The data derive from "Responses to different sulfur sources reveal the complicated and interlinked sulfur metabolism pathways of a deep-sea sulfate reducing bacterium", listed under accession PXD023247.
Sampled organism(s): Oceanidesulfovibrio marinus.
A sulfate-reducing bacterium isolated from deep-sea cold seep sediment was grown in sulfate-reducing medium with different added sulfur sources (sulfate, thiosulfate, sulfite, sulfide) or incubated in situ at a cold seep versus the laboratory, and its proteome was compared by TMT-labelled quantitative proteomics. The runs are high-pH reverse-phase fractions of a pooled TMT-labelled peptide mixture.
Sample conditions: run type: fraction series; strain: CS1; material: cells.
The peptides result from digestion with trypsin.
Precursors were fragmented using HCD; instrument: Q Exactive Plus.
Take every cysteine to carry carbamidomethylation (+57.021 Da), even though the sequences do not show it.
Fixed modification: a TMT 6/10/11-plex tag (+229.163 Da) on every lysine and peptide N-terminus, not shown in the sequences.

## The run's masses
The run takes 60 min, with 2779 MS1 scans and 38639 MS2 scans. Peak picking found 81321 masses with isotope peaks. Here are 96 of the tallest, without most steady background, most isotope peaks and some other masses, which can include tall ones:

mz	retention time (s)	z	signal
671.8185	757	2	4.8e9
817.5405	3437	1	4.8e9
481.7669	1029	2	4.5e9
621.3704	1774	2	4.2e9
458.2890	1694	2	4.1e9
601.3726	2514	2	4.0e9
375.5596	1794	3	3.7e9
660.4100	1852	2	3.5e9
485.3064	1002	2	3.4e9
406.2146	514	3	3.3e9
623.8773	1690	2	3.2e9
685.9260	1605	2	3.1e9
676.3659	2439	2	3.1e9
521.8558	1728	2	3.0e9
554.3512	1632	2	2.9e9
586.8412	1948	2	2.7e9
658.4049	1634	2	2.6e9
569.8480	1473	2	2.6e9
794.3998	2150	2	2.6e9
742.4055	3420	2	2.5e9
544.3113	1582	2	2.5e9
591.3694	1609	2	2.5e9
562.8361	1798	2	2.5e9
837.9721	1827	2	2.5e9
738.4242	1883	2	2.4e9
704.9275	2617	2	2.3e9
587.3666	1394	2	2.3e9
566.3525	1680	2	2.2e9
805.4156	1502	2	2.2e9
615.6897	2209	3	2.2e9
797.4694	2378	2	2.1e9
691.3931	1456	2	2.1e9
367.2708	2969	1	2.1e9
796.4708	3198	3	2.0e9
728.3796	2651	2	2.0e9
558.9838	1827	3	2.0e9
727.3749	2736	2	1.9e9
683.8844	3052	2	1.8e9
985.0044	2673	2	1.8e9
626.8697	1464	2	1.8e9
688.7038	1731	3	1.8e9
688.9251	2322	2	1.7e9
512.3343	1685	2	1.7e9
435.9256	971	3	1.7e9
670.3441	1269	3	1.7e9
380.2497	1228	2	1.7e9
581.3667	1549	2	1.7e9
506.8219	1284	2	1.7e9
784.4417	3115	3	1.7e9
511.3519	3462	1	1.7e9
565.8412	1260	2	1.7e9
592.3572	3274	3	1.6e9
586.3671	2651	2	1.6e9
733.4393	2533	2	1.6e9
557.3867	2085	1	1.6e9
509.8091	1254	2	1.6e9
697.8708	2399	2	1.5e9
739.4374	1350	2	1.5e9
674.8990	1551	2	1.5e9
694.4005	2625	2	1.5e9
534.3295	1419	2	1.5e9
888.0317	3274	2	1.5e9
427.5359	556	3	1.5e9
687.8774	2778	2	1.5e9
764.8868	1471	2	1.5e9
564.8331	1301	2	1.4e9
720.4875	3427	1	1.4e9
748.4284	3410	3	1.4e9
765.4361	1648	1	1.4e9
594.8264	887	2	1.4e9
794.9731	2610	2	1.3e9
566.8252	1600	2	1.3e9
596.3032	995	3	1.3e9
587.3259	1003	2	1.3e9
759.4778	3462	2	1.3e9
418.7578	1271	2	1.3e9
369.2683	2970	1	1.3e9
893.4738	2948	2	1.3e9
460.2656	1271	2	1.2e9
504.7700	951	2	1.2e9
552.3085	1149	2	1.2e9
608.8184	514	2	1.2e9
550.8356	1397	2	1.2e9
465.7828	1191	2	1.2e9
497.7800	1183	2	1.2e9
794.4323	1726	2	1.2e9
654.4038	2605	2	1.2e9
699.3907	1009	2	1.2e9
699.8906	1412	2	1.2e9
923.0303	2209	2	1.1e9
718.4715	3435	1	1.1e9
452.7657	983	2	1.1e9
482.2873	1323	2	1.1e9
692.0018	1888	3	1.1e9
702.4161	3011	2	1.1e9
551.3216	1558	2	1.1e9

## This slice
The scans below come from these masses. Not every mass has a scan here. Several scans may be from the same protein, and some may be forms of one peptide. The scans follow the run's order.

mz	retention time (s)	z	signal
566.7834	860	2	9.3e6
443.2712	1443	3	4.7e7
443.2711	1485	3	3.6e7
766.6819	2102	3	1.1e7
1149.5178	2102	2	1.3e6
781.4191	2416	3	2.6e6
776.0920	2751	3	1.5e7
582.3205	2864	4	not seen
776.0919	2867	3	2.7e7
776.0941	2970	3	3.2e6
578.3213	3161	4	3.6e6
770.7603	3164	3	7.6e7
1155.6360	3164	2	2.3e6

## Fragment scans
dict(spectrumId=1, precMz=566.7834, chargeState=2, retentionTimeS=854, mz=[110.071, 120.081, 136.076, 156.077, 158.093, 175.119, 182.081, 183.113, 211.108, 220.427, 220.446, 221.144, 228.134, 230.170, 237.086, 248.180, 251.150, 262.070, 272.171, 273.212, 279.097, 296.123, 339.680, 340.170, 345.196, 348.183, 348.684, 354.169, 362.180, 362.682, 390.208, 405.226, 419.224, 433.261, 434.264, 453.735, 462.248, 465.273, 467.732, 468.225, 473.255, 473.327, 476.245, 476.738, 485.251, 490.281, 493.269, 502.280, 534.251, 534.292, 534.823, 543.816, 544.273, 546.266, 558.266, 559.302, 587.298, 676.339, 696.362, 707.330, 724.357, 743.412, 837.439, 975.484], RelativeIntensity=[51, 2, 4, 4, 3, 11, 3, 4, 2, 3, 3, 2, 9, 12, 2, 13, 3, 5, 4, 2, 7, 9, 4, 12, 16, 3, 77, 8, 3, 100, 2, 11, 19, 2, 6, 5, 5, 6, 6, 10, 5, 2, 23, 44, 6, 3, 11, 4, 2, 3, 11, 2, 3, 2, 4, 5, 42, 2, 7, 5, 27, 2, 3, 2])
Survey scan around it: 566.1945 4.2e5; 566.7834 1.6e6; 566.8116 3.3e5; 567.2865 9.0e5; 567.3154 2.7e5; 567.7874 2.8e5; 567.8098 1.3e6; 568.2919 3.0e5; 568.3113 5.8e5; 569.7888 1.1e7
Rank 1: DQNHLNY, 95%
Ions assigned:
| m/z | ion |
|---|---|
| 362.68 | b4(2+) |
| 110.07 | imm(H) |
| 587.30 | b3 |
| 724.36 | b4 |
| 476.25 | b6(2+) |
| 419.22 | b5(2+) |
| 345.20 | b1 |
| 230.17 | cleaved tag |
| 228.13 | internal LN |
| 296.12 | y2 |
| 354.17 | b4-NH3(2+) |
| 696.36 | a4 |
| 279.10 | y2-NH3 |
| 467.73 | b6-NH3(2+) |
| 473.26 | b2 |
| 707.33 | b4-NH3 |
| 559.30 | a3 |
| 558.27 | parent-NH3(2+) |
| 136.08 | imm(Y) |
| 837.44 | b5 |
| 182.08 | y1 |
| 251.15 | internal HL |
| 546.27 | y4 |

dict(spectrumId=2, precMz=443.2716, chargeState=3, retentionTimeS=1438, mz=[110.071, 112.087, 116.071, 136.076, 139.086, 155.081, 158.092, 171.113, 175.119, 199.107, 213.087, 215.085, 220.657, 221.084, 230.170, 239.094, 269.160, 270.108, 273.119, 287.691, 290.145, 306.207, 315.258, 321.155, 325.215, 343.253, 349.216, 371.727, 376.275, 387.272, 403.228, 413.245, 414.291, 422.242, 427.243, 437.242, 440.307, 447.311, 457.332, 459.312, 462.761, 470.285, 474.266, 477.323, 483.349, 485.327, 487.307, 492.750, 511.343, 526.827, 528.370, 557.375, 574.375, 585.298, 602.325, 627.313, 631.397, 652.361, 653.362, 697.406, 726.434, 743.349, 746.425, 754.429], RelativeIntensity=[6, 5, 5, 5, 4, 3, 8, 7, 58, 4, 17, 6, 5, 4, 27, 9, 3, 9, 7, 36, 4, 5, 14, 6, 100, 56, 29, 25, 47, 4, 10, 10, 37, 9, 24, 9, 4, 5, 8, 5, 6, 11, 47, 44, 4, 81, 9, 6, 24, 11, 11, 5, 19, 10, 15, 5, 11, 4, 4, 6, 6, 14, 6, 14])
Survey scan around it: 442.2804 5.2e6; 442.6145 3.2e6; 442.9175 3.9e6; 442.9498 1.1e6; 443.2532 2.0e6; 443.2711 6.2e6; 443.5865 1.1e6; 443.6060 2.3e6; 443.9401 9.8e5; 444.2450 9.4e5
Rank 1: IAAPN(deam)GPTK, 99%
Ions assigned:
| m/z | ion |
|---|---|
| 485.33 | b3 |
| 343.25 | b1 |
| 376.28 | y1 |
| 477.32 | y2 |
| 414.29 | b2 |
| 287.69 | y3(2+) |
| 230.17 | cleaved tag |
| 574.38 | y3 |
| 754.43 | b6 |
| 315.26 | a1 |
| 631.40 | y4 |
| 270.11 | internal PN(deam)G |
| 422.24 | y6(2+) |
| 457.33 | a3 |
| 697.41 | b5 |
| 726.43 | a6 |
| 746.43 | y5 |
| 459.31 | y2-H2O |

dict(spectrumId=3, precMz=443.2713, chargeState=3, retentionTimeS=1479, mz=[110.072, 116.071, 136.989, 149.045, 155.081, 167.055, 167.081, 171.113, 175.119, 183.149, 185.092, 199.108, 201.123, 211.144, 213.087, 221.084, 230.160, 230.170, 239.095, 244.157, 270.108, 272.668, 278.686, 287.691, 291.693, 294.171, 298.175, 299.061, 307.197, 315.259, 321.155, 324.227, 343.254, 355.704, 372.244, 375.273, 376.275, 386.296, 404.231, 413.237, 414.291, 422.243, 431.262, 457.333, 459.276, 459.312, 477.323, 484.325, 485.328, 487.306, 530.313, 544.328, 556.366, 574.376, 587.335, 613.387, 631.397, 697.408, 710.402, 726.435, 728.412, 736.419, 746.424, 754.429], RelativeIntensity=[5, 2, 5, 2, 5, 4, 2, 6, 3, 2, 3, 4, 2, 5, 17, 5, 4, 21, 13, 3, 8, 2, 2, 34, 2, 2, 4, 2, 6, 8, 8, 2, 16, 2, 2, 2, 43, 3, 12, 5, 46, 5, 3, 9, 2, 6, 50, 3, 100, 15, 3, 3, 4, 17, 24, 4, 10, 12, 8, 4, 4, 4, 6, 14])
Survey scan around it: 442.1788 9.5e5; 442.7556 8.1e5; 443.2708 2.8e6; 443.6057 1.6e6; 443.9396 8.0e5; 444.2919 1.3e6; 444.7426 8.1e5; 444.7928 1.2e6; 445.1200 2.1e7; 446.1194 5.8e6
The same precursor as scan 2. Shared peaks include scan 2's b6, y1, y2, y3, y3(2+), y4, y5 and y6(2+).
Rank 1: IAAPN(deam)GPTK, 99%
Ions assigned:
| m/z | ion |
|---|---|
| 485.33 | b3 |
| 477.32 | y2 |
| 414.29 | b2 |
| 376.28 | y1 |
| 287.69 | y3(2+) |
| 230.17 | cleaved tag |
| 574.38 | y3 |
| 213.09 | internal PN(deam) |
| 343.25 | b1 |
| 754.43 | b6 |
| 697.41 | b5 |
| 631.40 | y4 |
| 457.33 | a3 |
| 315.26 | a1 |
| 270.11 | internal PN(deam)G |
| 459.31 | y2-H2O |
| 746.42 | y5 |
| 171.11 | internal PT-CO |
| 307.20 | y4-H2O(2+) |
| 155.08 | internal GP |
| 413.24 | y6-H2O(2+) |
| 422.24 | y6(2+) |
| 613.39 | y4-H2O |
| 736.42 | b6-H2O |
| 728.41 | y5-H2O |
| 726.44 | a6 |
| 230.16 | y2-H2O(2+) |
| 199.11 | internal PT |
| 556.37 | y3-H2O |
| 386.30 | a2 |
| 185.09 | internal PN(deam)-CO |
| 278.69 | y3-H2O(2+) |

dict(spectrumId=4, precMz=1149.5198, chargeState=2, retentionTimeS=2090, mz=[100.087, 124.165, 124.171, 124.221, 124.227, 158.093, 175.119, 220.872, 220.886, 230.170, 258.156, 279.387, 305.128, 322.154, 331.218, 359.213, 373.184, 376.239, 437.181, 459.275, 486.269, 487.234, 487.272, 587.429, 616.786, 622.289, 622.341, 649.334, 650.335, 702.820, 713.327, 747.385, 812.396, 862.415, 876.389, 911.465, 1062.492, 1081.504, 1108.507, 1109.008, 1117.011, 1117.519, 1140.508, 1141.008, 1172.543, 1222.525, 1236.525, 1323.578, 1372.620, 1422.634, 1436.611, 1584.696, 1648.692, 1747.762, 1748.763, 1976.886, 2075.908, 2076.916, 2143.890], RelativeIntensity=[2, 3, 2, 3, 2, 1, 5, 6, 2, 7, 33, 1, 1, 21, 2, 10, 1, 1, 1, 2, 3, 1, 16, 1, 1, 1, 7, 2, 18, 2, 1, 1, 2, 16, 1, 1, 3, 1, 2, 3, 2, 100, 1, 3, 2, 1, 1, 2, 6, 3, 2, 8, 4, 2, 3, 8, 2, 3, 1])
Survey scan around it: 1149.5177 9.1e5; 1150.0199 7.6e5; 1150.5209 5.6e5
Rank 1: EQYPDAECTVYYIDM(ox)R, 99%
Ions assigned:
| m/z | ion |
|---|---|
| 1117.52 | parent-CH4SO(2+) |
| 258.16 | y2-CH4SO |
| 322.15 | y2 |
| 650.34 | b3 |
| 862.42 | b5 |
| 487.27 | b2 |
| 359.21 | b1 |
| 1976.89 | b14 |
| 1584.70 | y13-CH4SO |
| 622.34 | a3 |
| 230.17 | cleaved tag |
| 1372.62 | y11-CH4SO |
| 175.12 | y1 |
| 1648.69 | y13 |
| 1141.01 | parent-NH3(2+) |
| 1748.76 | b12 |
| 1062.49 | b7 |
| 486.27 | y4-CH4SO |
| 1422.63 | b10 |
| 1436.61 | y11 |
| 331.22 | a1 |
| 812.40 | y6-CH4SO |
| 649.33 | y5-CH4SO |
| 1172.54 | y9-CH4SO |
| 459.28 | a2 |
| 1323.58 | b9 |
| 1747.76 | y14-CH4SO |
| 1140.51 | parent-H2O(2+) |
| 158.09 | y1-NH3 |
| 876.39 | y6 |
| 373.18 | y3-CH4SO |
| 437.18 | y3 |
| 911.47 | y7-CH4SO |
| 713.33 | y5 |
| 1222.53 | b8 |
| 747.39 | b4 |
| 1236.53 | y9 |
| 305.13 | y2-NH3 |

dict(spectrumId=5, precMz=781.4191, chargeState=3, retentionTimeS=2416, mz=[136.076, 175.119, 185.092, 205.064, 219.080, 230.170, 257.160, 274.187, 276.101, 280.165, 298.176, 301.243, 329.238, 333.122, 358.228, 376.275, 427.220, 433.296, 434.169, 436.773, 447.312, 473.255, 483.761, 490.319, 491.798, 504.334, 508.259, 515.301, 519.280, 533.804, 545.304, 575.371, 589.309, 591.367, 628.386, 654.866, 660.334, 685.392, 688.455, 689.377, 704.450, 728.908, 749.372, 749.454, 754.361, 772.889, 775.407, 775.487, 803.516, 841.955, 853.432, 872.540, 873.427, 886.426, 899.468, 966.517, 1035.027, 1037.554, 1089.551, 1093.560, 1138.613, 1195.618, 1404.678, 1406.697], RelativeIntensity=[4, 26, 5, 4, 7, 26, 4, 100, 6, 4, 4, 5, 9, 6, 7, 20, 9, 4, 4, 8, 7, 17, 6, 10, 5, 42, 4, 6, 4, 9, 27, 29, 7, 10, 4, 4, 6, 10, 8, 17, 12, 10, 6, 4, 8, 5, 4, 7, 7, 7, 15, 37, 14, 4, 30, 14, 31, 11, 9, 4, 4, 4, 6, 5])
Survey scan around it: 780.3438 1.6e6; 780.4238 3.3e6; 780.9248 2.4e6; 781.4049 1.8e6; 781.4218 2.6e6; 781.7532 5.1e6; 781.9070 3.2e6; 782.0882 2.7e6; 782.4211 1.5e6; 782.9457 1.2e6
Rank 1: YDM(ox)VVLATGM(ox)QPSLAGAK, 99%
Ions assigned:
| m/z | ion |
|---|---|
| 504.33 | y3 |
| 872.54 | y7 |
| 575.37 | y4 |
| 230.17 | cleaved tag |
| 376.28 | y1 |
| 853.43 | b5 |
| 966.52 | b6 |
| 1037.55 | b7 |
| 436.77 | y7(2+) |
| 688.46 | y5 |
| 754.36 | b4 |
| 447.31 | y2 |
| 775.49 | y6 |
| 333.12 | internal GM(ox)Q |
| 491.80 | y8-H2O(2+) |
| 434.17 | internal TGM(ox)Q |
| 508.26 | b2 |
| 298.18 | internal PSL |
| 280.17 | internal PSL-H2O |
| 136.08 | imm(Y) |
| 1195.62 | b9 |

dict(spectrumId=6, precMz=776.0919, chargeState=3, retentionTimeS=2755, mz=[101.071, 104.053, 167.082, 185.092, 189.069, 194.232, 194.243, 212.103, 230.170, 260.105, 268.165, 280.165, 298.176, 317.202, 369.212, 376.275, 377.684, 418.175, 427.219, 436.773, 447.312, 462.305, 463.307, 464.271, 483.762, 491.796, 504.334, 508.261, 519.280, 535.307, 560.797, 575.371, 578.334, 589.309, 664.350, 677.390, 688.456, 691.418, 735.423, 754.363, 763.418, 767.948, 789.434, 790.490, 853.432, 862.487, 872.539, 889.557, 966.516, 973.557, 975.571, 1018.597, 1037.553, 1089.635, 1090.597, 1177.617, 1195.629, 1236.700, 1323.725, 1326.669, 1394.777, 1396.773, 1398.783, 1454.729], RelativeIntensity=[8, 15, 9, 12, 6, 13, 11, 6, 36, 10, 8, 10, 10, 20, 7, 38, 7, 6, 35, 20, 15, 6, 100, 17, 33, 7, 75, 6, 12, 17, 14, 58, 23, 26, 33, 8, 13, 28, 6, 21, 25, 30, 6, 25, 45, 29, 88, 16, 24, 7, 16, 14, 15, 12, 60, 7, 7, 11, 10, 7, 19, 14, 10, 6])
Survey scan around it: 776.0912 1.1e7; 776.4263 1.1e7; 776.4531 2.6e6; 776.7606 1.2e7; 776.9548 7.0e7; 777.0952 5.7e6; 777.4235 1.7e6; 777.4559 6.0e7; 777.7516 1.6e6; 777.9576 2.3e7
Against scan 5, this peptide measures about 15.98 Da lighter. The peaks in common include that scan's b9, y1, y2, y3, y4, y5, y7 and y7(2+).
Rank 1: YDM(ox)VVLATGMQPSLAGAK, 99%
Ions assigned:
| m/z | ion |
|---|---|
| 872.54 | y7 |
| 504.33 | y3 |
| 575.37 | y4 |
| 853.43 | b5 |
| 376.28 | y1 |
| 230.17 | cleaved tag |
| 966.52 | b6 |
| 754.36 | b4 |
| 436.77 | y7(2+) |
| 1037.55 | b7 |
| 447.31 | y2 |
| 104.05 | imm(M) |
| 688.46 | y5 |
| 298.18 | internal PSL |
| 280.17 | internal PSL-H2O |
| 101.07 | imm(Q) |
| 369.21 | internal PSLA |
| 491.80 | y8-H2O(2+) |
| 1195.63 | b9 |
| 1177.62 | b9-H2O |
| 1326.67 | b10 |
| 973.56 | b7-CH4SO |
| 789.43 | b5-CH4SO |
| 508.26 | b2 |
| 1454.73 | b11 |
| 418.18 | internal TGMQ |
Another precursor seems to contribute: SFAEVVLDSK, charge 2, m/z 776.95; its peaks: y2 463.31, b2 464.27, b3 535.31, y3 578.33, b4 664.35, y4 691.42, b5 763.42, y5 790.49, b6 862.49, y6 889.56, b7 975.57, y7 1018.60, y8 1089.64, b8 1090.60, y9 1236.70

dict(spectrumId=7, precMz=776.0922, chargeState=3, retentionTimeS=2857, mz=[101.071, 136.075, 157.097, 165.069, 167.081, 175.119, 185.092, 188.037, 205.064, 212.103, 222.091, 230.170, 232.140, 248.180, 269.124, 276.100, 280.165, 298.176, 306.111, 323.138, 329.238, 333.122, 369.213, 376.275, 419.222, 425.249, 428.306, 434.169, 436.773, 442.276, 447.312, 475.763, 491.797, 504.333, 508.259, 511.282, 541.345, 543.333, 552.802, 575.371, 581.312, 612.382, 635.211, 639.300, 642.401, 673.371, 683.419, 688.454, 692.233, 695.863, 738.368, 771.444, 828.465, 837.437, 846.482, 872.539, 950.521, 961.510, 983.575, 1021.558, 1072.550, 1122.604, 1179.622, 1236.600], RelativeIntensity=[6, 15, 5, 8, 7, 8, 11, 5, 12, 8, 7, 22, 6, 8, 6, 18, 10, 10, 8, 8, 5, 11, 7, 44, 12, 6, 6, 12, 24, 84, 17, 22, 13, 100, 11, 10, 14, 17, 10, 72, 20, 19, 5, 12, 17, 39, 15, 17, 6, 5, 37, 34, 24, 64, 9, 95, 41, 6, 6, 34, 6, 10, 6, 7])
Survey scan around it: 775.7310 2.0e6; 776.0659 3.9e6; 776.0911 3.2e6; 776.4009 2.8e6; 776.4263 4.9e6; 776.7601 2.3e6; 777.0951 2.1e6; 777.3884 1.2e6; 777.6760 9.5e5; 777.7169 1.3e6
Same precursor as scan 6, but 2 min later. A modification may sit on another residue here, which would move the fragments between the two sites. Shared peaks include that scan's b2, y1, y2, y3, y4, y5, y7 and y7(2+).
Rank 1: YDMVVLATGM(ox)QPSLAGAK, 99%
Ions assigned:
| m/z | ion |
|---|---|
| 504.33 | y3 |
| 872.54 | y7 |
| 575.37 | y4 |
| 837.44 | b5 |
| 376.28 | y1 |
| 950.52 | b6 |
| 738.37 | b4 |
| 1021.56 | b7 |
| 436.77 | y7(2+) |
| 230.17 | cleaved tag |
| 276.10 | internal M(ox)Q |
| 447.31 | y2 |
| 688.45 | y5 |
| 136.08 | imm(Y) |
| 491.80 | y8-H2O(2+) |
| 434.17 | internal TGM(ox)Q |
| 639.30 | b3 |
| 205.06 | internal GM(ox) |
| 333.12 | internal GM(ox)Q |
| 508.26 | b2 |
| 185.09 | internal PS |
| 280.17 | internal PSL-H2O |
| 1122.60 | b8 |
| 298.18 | internal PSL |
| 306.11 | internal TGM(ox) |
| 167.08 | internal PS-H2O |
| 369.21 | internal PSLA |
| 1179.62 | b9 |
| 101.07 | imm(Q) |
| 983.58 | y8-NH3 |
| 157.10 | internal PS-CO |

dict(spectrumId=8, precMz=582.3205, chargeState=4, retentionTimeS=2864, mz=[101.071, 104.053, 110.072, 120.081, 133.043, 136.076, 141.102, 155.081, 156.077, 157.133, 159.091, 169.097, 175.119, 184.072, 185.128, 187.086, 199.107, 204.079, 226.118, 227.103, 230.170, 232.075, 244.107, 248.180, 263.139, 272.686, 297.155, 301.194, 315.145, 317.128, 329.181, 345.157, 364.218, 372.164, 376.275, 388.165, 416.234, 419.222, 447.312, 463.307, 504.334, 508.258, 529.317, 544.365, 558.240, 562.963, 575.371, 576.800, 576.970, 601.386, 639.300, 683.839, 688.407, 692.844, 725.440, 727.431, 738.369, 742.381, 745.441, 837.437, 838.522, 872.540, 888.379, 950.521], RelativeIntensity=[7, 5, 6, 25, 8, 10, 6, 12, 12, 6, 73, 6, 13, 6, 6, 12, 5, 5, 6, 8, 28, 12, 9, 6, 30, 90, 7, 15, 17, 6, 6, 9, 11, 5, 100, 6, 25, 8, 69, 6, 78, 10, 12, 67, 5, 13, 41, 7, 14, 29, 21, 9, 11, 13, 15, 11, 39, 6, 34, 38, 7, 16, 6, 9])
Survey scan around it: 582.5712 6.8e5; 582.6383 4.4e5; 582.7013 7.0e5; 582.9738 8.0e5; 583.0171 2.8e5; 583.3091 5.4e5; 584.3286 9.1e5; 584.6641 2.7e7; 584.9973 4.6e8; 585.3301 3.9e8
The same neutral mass as scan 6, in a different charge state, but 2 min later. A modification may sit on another residue here, which would move the fragments between the two sites. Shared peaks include scan 6's b2, y1, y2, y3, y4 and y7.
Rank 1: YDMVVLATGM(ox)QPSLAGAK, 99%
Ions assigned:
| m/z | ion |
|---|---|
| 376.28 | y1 |
| 504.33 | y3 |
| 447.31 | y2 |
| 575.37 | y4 |
| 738.37 | b4 |
| 837.44 | b5 |
| 230.17 | cleaved tag |
| 639.30 | b3 |
| 872.54 | y7 |
| 508.26 | b2 |
| 136.08 | imm(Y) |
| 950.52 | b6 |
| 101.07 | imm(Q) |
| 329.18 | internal SLAG |
| 104.05 | imm(M) |

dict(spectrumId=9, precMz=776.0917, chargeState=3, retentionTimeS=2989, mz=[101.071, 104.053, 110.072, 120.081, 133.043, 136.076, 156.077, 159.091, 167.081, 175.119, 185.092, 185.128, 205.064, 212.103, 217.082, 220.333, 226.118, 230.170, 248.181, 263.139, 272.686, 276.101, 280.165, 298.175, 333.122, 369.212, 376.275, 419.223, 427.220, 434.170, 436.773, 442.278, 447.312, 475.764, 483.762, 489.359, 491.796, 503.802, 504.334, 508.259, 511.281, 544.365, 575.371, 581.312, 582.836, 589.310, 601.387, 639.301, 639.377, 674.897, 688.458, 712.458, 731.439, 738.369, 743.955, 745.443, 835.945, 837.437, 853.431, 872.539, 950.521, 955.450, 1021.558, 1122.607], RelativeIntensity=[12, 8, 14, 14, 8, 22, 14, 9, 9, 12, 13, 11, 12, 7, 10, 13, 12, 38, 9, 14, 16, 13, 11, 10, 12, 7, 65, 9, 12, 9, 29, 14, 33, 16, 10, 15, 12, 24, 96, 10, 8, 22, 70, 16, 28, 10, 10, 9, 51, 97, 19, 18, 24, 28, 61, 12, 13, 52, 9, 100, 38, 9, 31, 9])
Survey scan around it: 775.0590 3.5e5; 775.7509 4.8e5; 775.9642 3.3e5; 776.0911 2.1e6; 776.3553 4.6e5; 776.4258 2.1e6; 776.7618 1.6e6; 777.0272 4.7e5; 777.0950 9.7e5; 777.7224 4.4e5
The same neutral mass as scan 8, at another charge, but 2 min later. Recurring here: that scan's b4, b5, b6, y1, y2, y3, y4 and y7.
Rank 1: YDMVVLATGM(ox)QPSLAGAK, 99%
Ions assigned:
| m/z | ion |
|---|---|
| 872.54 | y7 |
| 504.33 | y3 |
| 575.37 | y4 |
| 376.28 | y1 |
| 837.44 | b5 |
| 230.17 | cleaved tag |
| 950.52 | b6 |
| 447.31 | y2 |
| 1021.56 | b7 |
| 436.77 | y7(2+) |
| 738.37 | b4 |
| 136.08 | imm(Y) |
| 688.46 | y5 |
| 185.09 | internal PS |
| 276.10 | internal M(ox)Q |
| 333.12 | internal GM(ox)Q |
| 101.07 | imm(Q) |
| 205.06 | internal GM(ox) |
| 226.12 | internal QP |
| 491.80 | y8-H2O(2+) |
| 280.17 | internal PSL-H2O |
| 185.13 | internal LA |
| 508.26 | b2 |
| 298.18 | internal PSL |
| 434.17 | internal TGM(ox)Q |
| 1122.61 | b8 |
| 639.30 | b3 |
| 167.08 | internal PS-H2O |
| 104.05 | imm(M) |
| 369.21 | internal PSLA |

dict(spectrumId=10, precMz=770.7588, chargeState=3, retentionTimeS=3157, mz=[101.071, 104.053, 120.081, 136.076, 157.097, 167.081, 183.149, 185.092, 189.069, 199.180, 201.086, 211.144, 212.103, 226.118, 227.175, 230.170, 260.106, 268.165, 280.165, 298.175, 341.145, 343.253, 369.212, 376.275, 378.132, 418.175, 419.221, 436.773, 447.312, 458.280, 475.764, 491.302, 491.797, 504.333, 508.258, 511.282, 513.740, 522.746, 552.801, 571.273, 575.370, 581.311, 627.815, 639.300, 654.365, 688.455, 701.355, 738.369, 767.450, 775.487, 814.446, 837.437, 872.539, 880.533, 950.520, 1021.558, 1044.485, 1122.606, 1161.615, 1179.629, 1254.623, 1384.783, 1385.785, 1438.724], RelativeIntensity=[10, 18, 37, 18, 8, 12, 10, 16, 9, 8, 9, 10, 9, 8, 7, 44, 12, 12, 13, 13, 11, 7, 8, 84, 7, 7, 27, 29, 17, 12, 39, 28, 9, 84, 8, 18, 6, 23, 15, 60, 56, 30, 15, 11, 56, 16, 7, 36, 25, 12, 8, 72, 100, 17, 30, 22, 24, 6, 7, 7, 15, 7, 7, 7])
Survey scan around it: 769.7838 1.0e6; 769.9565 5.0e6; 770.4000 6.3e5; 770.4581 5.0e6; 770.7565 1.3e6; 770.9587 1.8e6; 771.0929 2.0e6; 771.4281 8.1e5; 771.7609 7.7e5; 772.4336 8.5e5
Against scan 8, the neutral mass is about 16.00 Da lighter. Shared peaks include scan 8's b4, b5, b6, y1, y2, y3, y4 and y7.
Rank 1: YDMVVLATGMQPSLAGAK, 99%
Ions assigned:
| m/z | ion |
|---|---|
| 872.54 | y7 |
| 376.28 | y1 |
| 504.33 | y3 |
| 837.44 | b5 |
| 575.37 | y4 |
| 230.17 | cleaved tag |
| 738.37 | b4 |
| 950.52 | b6 |
| 436.77 | y7(2+) |
| 1021.56 | b7 |
| 104.05 | imm(M) |
| 136.08 | imm(Y) |
| 447.31 | y2 |
| 185.09 | internal PS |
| 688.46 | y5 |
| 280.17 | internal PSL-H2O |
| 298.18 | internal PSL |
| 775.49 | y6 |
| 167.08 | internal PS-H2O |
| 260.11 | internal MQ |
| 639.30 | b3 |
| 101.07 | imm(Q) |
| 491.80 | y8-H2O(2+) |
| 189.07 | internal GM |
| 226.12 | internal QP |
| 369.21 | internal PSLA |
| 508.26 | b2 |
| 157.10 | internal PS-CO |
| 1161.62 | b9-H2O |
| 1438.72 | b11 |
| 418.18 | internal TGMQ |
| 1179.63 | b9 |
| 1122.61 | b8 |

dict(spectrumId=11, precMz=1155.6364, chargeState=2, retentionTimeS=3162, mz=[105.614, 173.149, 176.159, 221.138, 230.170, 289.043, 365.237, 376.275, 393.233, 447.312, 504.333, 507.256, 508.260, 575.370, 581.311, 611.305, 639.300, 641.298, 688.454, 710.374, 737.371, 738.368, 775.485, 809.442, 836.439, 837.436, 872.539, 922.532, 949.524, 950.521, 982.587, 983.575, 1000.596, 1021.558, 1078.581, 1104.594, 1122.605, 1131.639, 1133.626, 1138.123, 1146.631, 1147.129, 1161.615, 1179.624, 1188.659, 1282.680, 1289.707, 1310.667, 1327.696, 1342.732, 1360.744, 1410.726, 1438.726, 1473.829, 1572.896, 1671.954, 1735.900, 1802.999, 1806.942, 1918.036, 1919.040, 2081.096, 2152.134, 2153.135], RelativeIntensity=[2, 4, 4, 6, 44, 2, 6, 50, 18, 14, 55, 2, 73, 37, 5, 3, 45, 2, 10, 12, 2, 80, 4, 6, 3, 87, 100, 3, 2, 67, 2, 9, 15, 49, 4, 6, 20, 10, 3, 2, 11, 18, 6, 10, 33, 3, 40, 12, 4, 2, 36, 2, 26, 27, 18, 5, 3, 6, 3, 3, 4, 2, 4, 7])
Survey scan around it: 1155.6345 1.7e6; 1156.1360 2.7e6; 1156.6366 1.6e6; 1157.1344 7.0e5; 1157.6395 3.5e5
Same neutral mass as scan 10, in a different charge state and at about the same time. The peaks in common include scan 10's b11, y1, y2, y3, y4, y5, y6 and y7.
Rank 1: YDMVVLATGMQPSLAGAK, 99%
Ions assigned:
| m/z | ion |
|---|---|
| 872.54 | y7 |
| 837.44 | b5 |
| 738.37 | b4 |
| 508.26 | b2 |
| 950.52 | b6 |
| 504.33 | y3 |
| 376.28 | y1 |
| 1021.56 | b7 |
| 639.30 | b3 |
| 230.17 | cleaved tag |
| 1289.71 | y11 |
| 575.37 | y4 |
| 1360.74 | y12 |
| 1188.66 | y10 |
| 1473.83 | y13 |
| 1438.73 | b11 |
| 1122.61 | b8 |
| 1147.13 | parent-NH3(2+) |
| 393.23 | b1 |
| 1572.90 | y14 |
| 1000.60 | y8 |
| 447.31 | y2 |
| 710.37 | a4 |
| 1310.67 | b10 |
| 1146.63 | parent-H2O(2+) |
| 1131.64 | y9 |
| 1179.62 | b9 |
| 688.45 | y5 |
| 983.58 | y8-NH3 |
| 365.24 | a1 |
| 1104.59 | b8-H2O |
| 809.44 | a5 |
| 1161.62 | b9-H2O |
| 1803.00 | y16 |
| 1671.95 | y15 |
| 775.49 | y6 |
| 1919.04 | y17 iso1 |
| 611.31 | a3 |
| 1735.90 | b14 |
| 922.53 | a6 |
| 1806.94 | b15 |
| 1282.68 | a10 |
| 1918.04 | y17 |
| 982.59 | y8-H2O |
| 1410.73 | a11 |
| 1342.73 | y12-H2O |

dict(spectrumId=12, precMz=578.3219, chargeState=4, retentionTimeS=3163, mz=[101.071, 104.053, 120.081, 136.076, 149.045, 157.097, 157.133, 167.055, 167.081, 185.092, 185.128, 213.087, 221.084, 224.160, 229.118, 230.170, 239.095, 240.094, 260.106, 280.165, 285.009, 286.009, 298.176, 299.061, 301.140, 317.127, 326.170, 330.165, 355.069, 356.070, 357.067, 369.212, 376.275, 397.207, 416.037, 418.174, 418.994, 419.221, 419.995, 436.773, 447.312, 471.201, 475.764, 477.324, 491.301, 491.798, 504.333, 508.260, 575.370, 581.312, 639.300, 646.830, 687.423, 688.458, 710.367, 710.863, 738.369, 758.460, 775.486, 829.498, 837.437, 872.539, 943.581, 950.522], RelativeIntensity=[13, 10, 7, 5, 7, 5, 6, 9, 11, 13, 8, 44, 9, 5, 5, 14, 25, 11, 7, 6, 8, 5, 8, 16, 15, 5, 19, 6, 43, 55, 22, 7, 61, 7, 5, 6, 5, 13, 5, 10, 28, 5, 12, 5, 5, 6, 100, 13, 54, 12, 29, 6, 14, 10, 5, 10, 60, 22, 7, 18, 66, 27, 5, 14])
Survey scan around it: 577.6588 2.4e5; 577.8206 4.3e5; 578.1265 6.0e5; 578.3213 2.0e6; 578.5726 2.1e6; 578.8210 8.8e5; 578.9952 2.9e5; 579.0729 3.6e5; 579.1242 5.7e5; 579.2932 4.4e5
Same neutral mass as scan 11, at another charge and at about the same time. Recurring here: that scan's b6, y1, y2, y3, y4, y5, y6 and y7.
Rank 1: YDMVVLATGMQPSLAGAK, 99%
Ions assigned:
| m/z | ion |
|---|---|
| 504.33 | y3 |
| 837.44 | b5 |
| 376.28 | y1 |
| 738.37 | b4 |
| 575.37 | y4 |
| 639.30 | b3 |
| 447.31 | y2 |
| 872.54 | y7 |
| 758.46 | y6-NH3 |
| 950.52 | b6 |
| 230.17 | cleaved tag |
| 508.26 | b2 |
| 185.09 | internal PS |
| 101.07 | imm(Q) |
| 167.08 | internal PS-H2O |
| 104.05 | imm(M) |
| 688.46 | y5 |
| 436.77 | y7(2+) |
| 185.13 | internal LA |
| 298.18 | internal PSL |
| 260.11 | internal MQ |
| 775.49 | y6 |
| 369.21 | internal PSLA |
| 418.17 | internal TGMQ |
| 157.13 | internal LA-CO |
| 280.17 | internal PSL-H2O |
| 491.80 | y8-H2O(2+) |
| 136.08 | imm(Y) |
| 157.10 | internal PS-CO |
| 317.13 | internal GMQ |
| 224.16 | y2(2+) |

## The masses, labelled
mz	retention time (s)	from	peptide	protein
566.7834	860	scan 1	DQNHLNY	CoB--CoM heterodisulfide reductase iron-sulfur subunit A family protein (A0A6P1ZKR0)
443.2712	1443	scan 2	IAAPN(deam)GPTK	CoB--CoM heterodisulfide reductase iron-sulfur subunit A family protein (A0A6P1ZKR0)
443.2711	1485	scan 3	IAAPN(deam)GPTK	CoB--CoM heterodisulfide reductase iron-sulfur subunit A family protein (A0A6P1ZKR0)
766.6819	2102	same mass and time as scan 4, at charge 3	EQYPDAECTVYYIDM(ox)R	CoB--CoM heterodisulfide reductase iron-sulfur subunit A family protein (A0A6P1ZKR0)
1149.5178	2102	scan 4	EQYPDAECTVYYIDM(ox)R	CoB--CoM heterodisulfide reductase iron-sulfur subunit A family protein (A0A6P1ZKR0)
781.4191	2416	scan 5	YDM(ox)VVLATGM(ox)QPSLAGAK	CoB--CoM heterodisulfide reductase iron-sulfur subunit A family protein (A0A6P1ZKR0)
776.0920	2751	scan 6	YDM(ox)VVLATGMQPSLAGAK	CoB--CoM heterodisulfide reductase iron-sulfur subunit A family protein (A0A6P1ZKR0)
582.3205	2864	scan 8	YDMVVLATGM(ox)QPSLAGAK	CoB--CoM heterodisulfide reductase iron-sulfur subunit A family protein (A0A6P1ZKR0)
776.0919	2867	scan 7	YDMVVLATGM(ox)QPSLAGAK	CoB--CoM heterodisulfide reductase iron-sulfur subunit A family protein (A0A6P1ZKR0)
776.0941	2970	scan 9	YDMVVLATGM(ox)QPSLAGAK	CoB--CoM heterodisulfide reductase iron-sulfur subunit A family protein (A0A6P1ZKR0)
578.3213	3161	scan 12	YDMVVLATGMQPSLAGAK	CoB--CoM heterodisulfide reductase iron-sulfur subunit A family protein (A0A6P1ZKR0)
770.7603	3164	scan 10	YDMVVLATGMQPSLAGAK	CoB--CoM heterodisulfide reductase iron-sulfur subunit A family protein (A0A6P1ZKR0)
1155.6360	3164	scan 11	YDMVVLATGMQPSLAGAK	CoB--CoM heterodisulfide reductase iron-sulfur subunit A family protein (A0A6P1ZKR0)

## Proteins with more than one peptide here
- Scans 1, 2, 3, 4, 5, 6, 7, 8, 9, 10, 11 and 12: 4 peptides of CoB--CoM heterodisulfide reductase iron-sulfur subunit A family protein (DQK91_00235, A0A6P1ZKR0). These scans cover residues 215-223, 248-254, 272-287 and 340-357 of its 411 residues.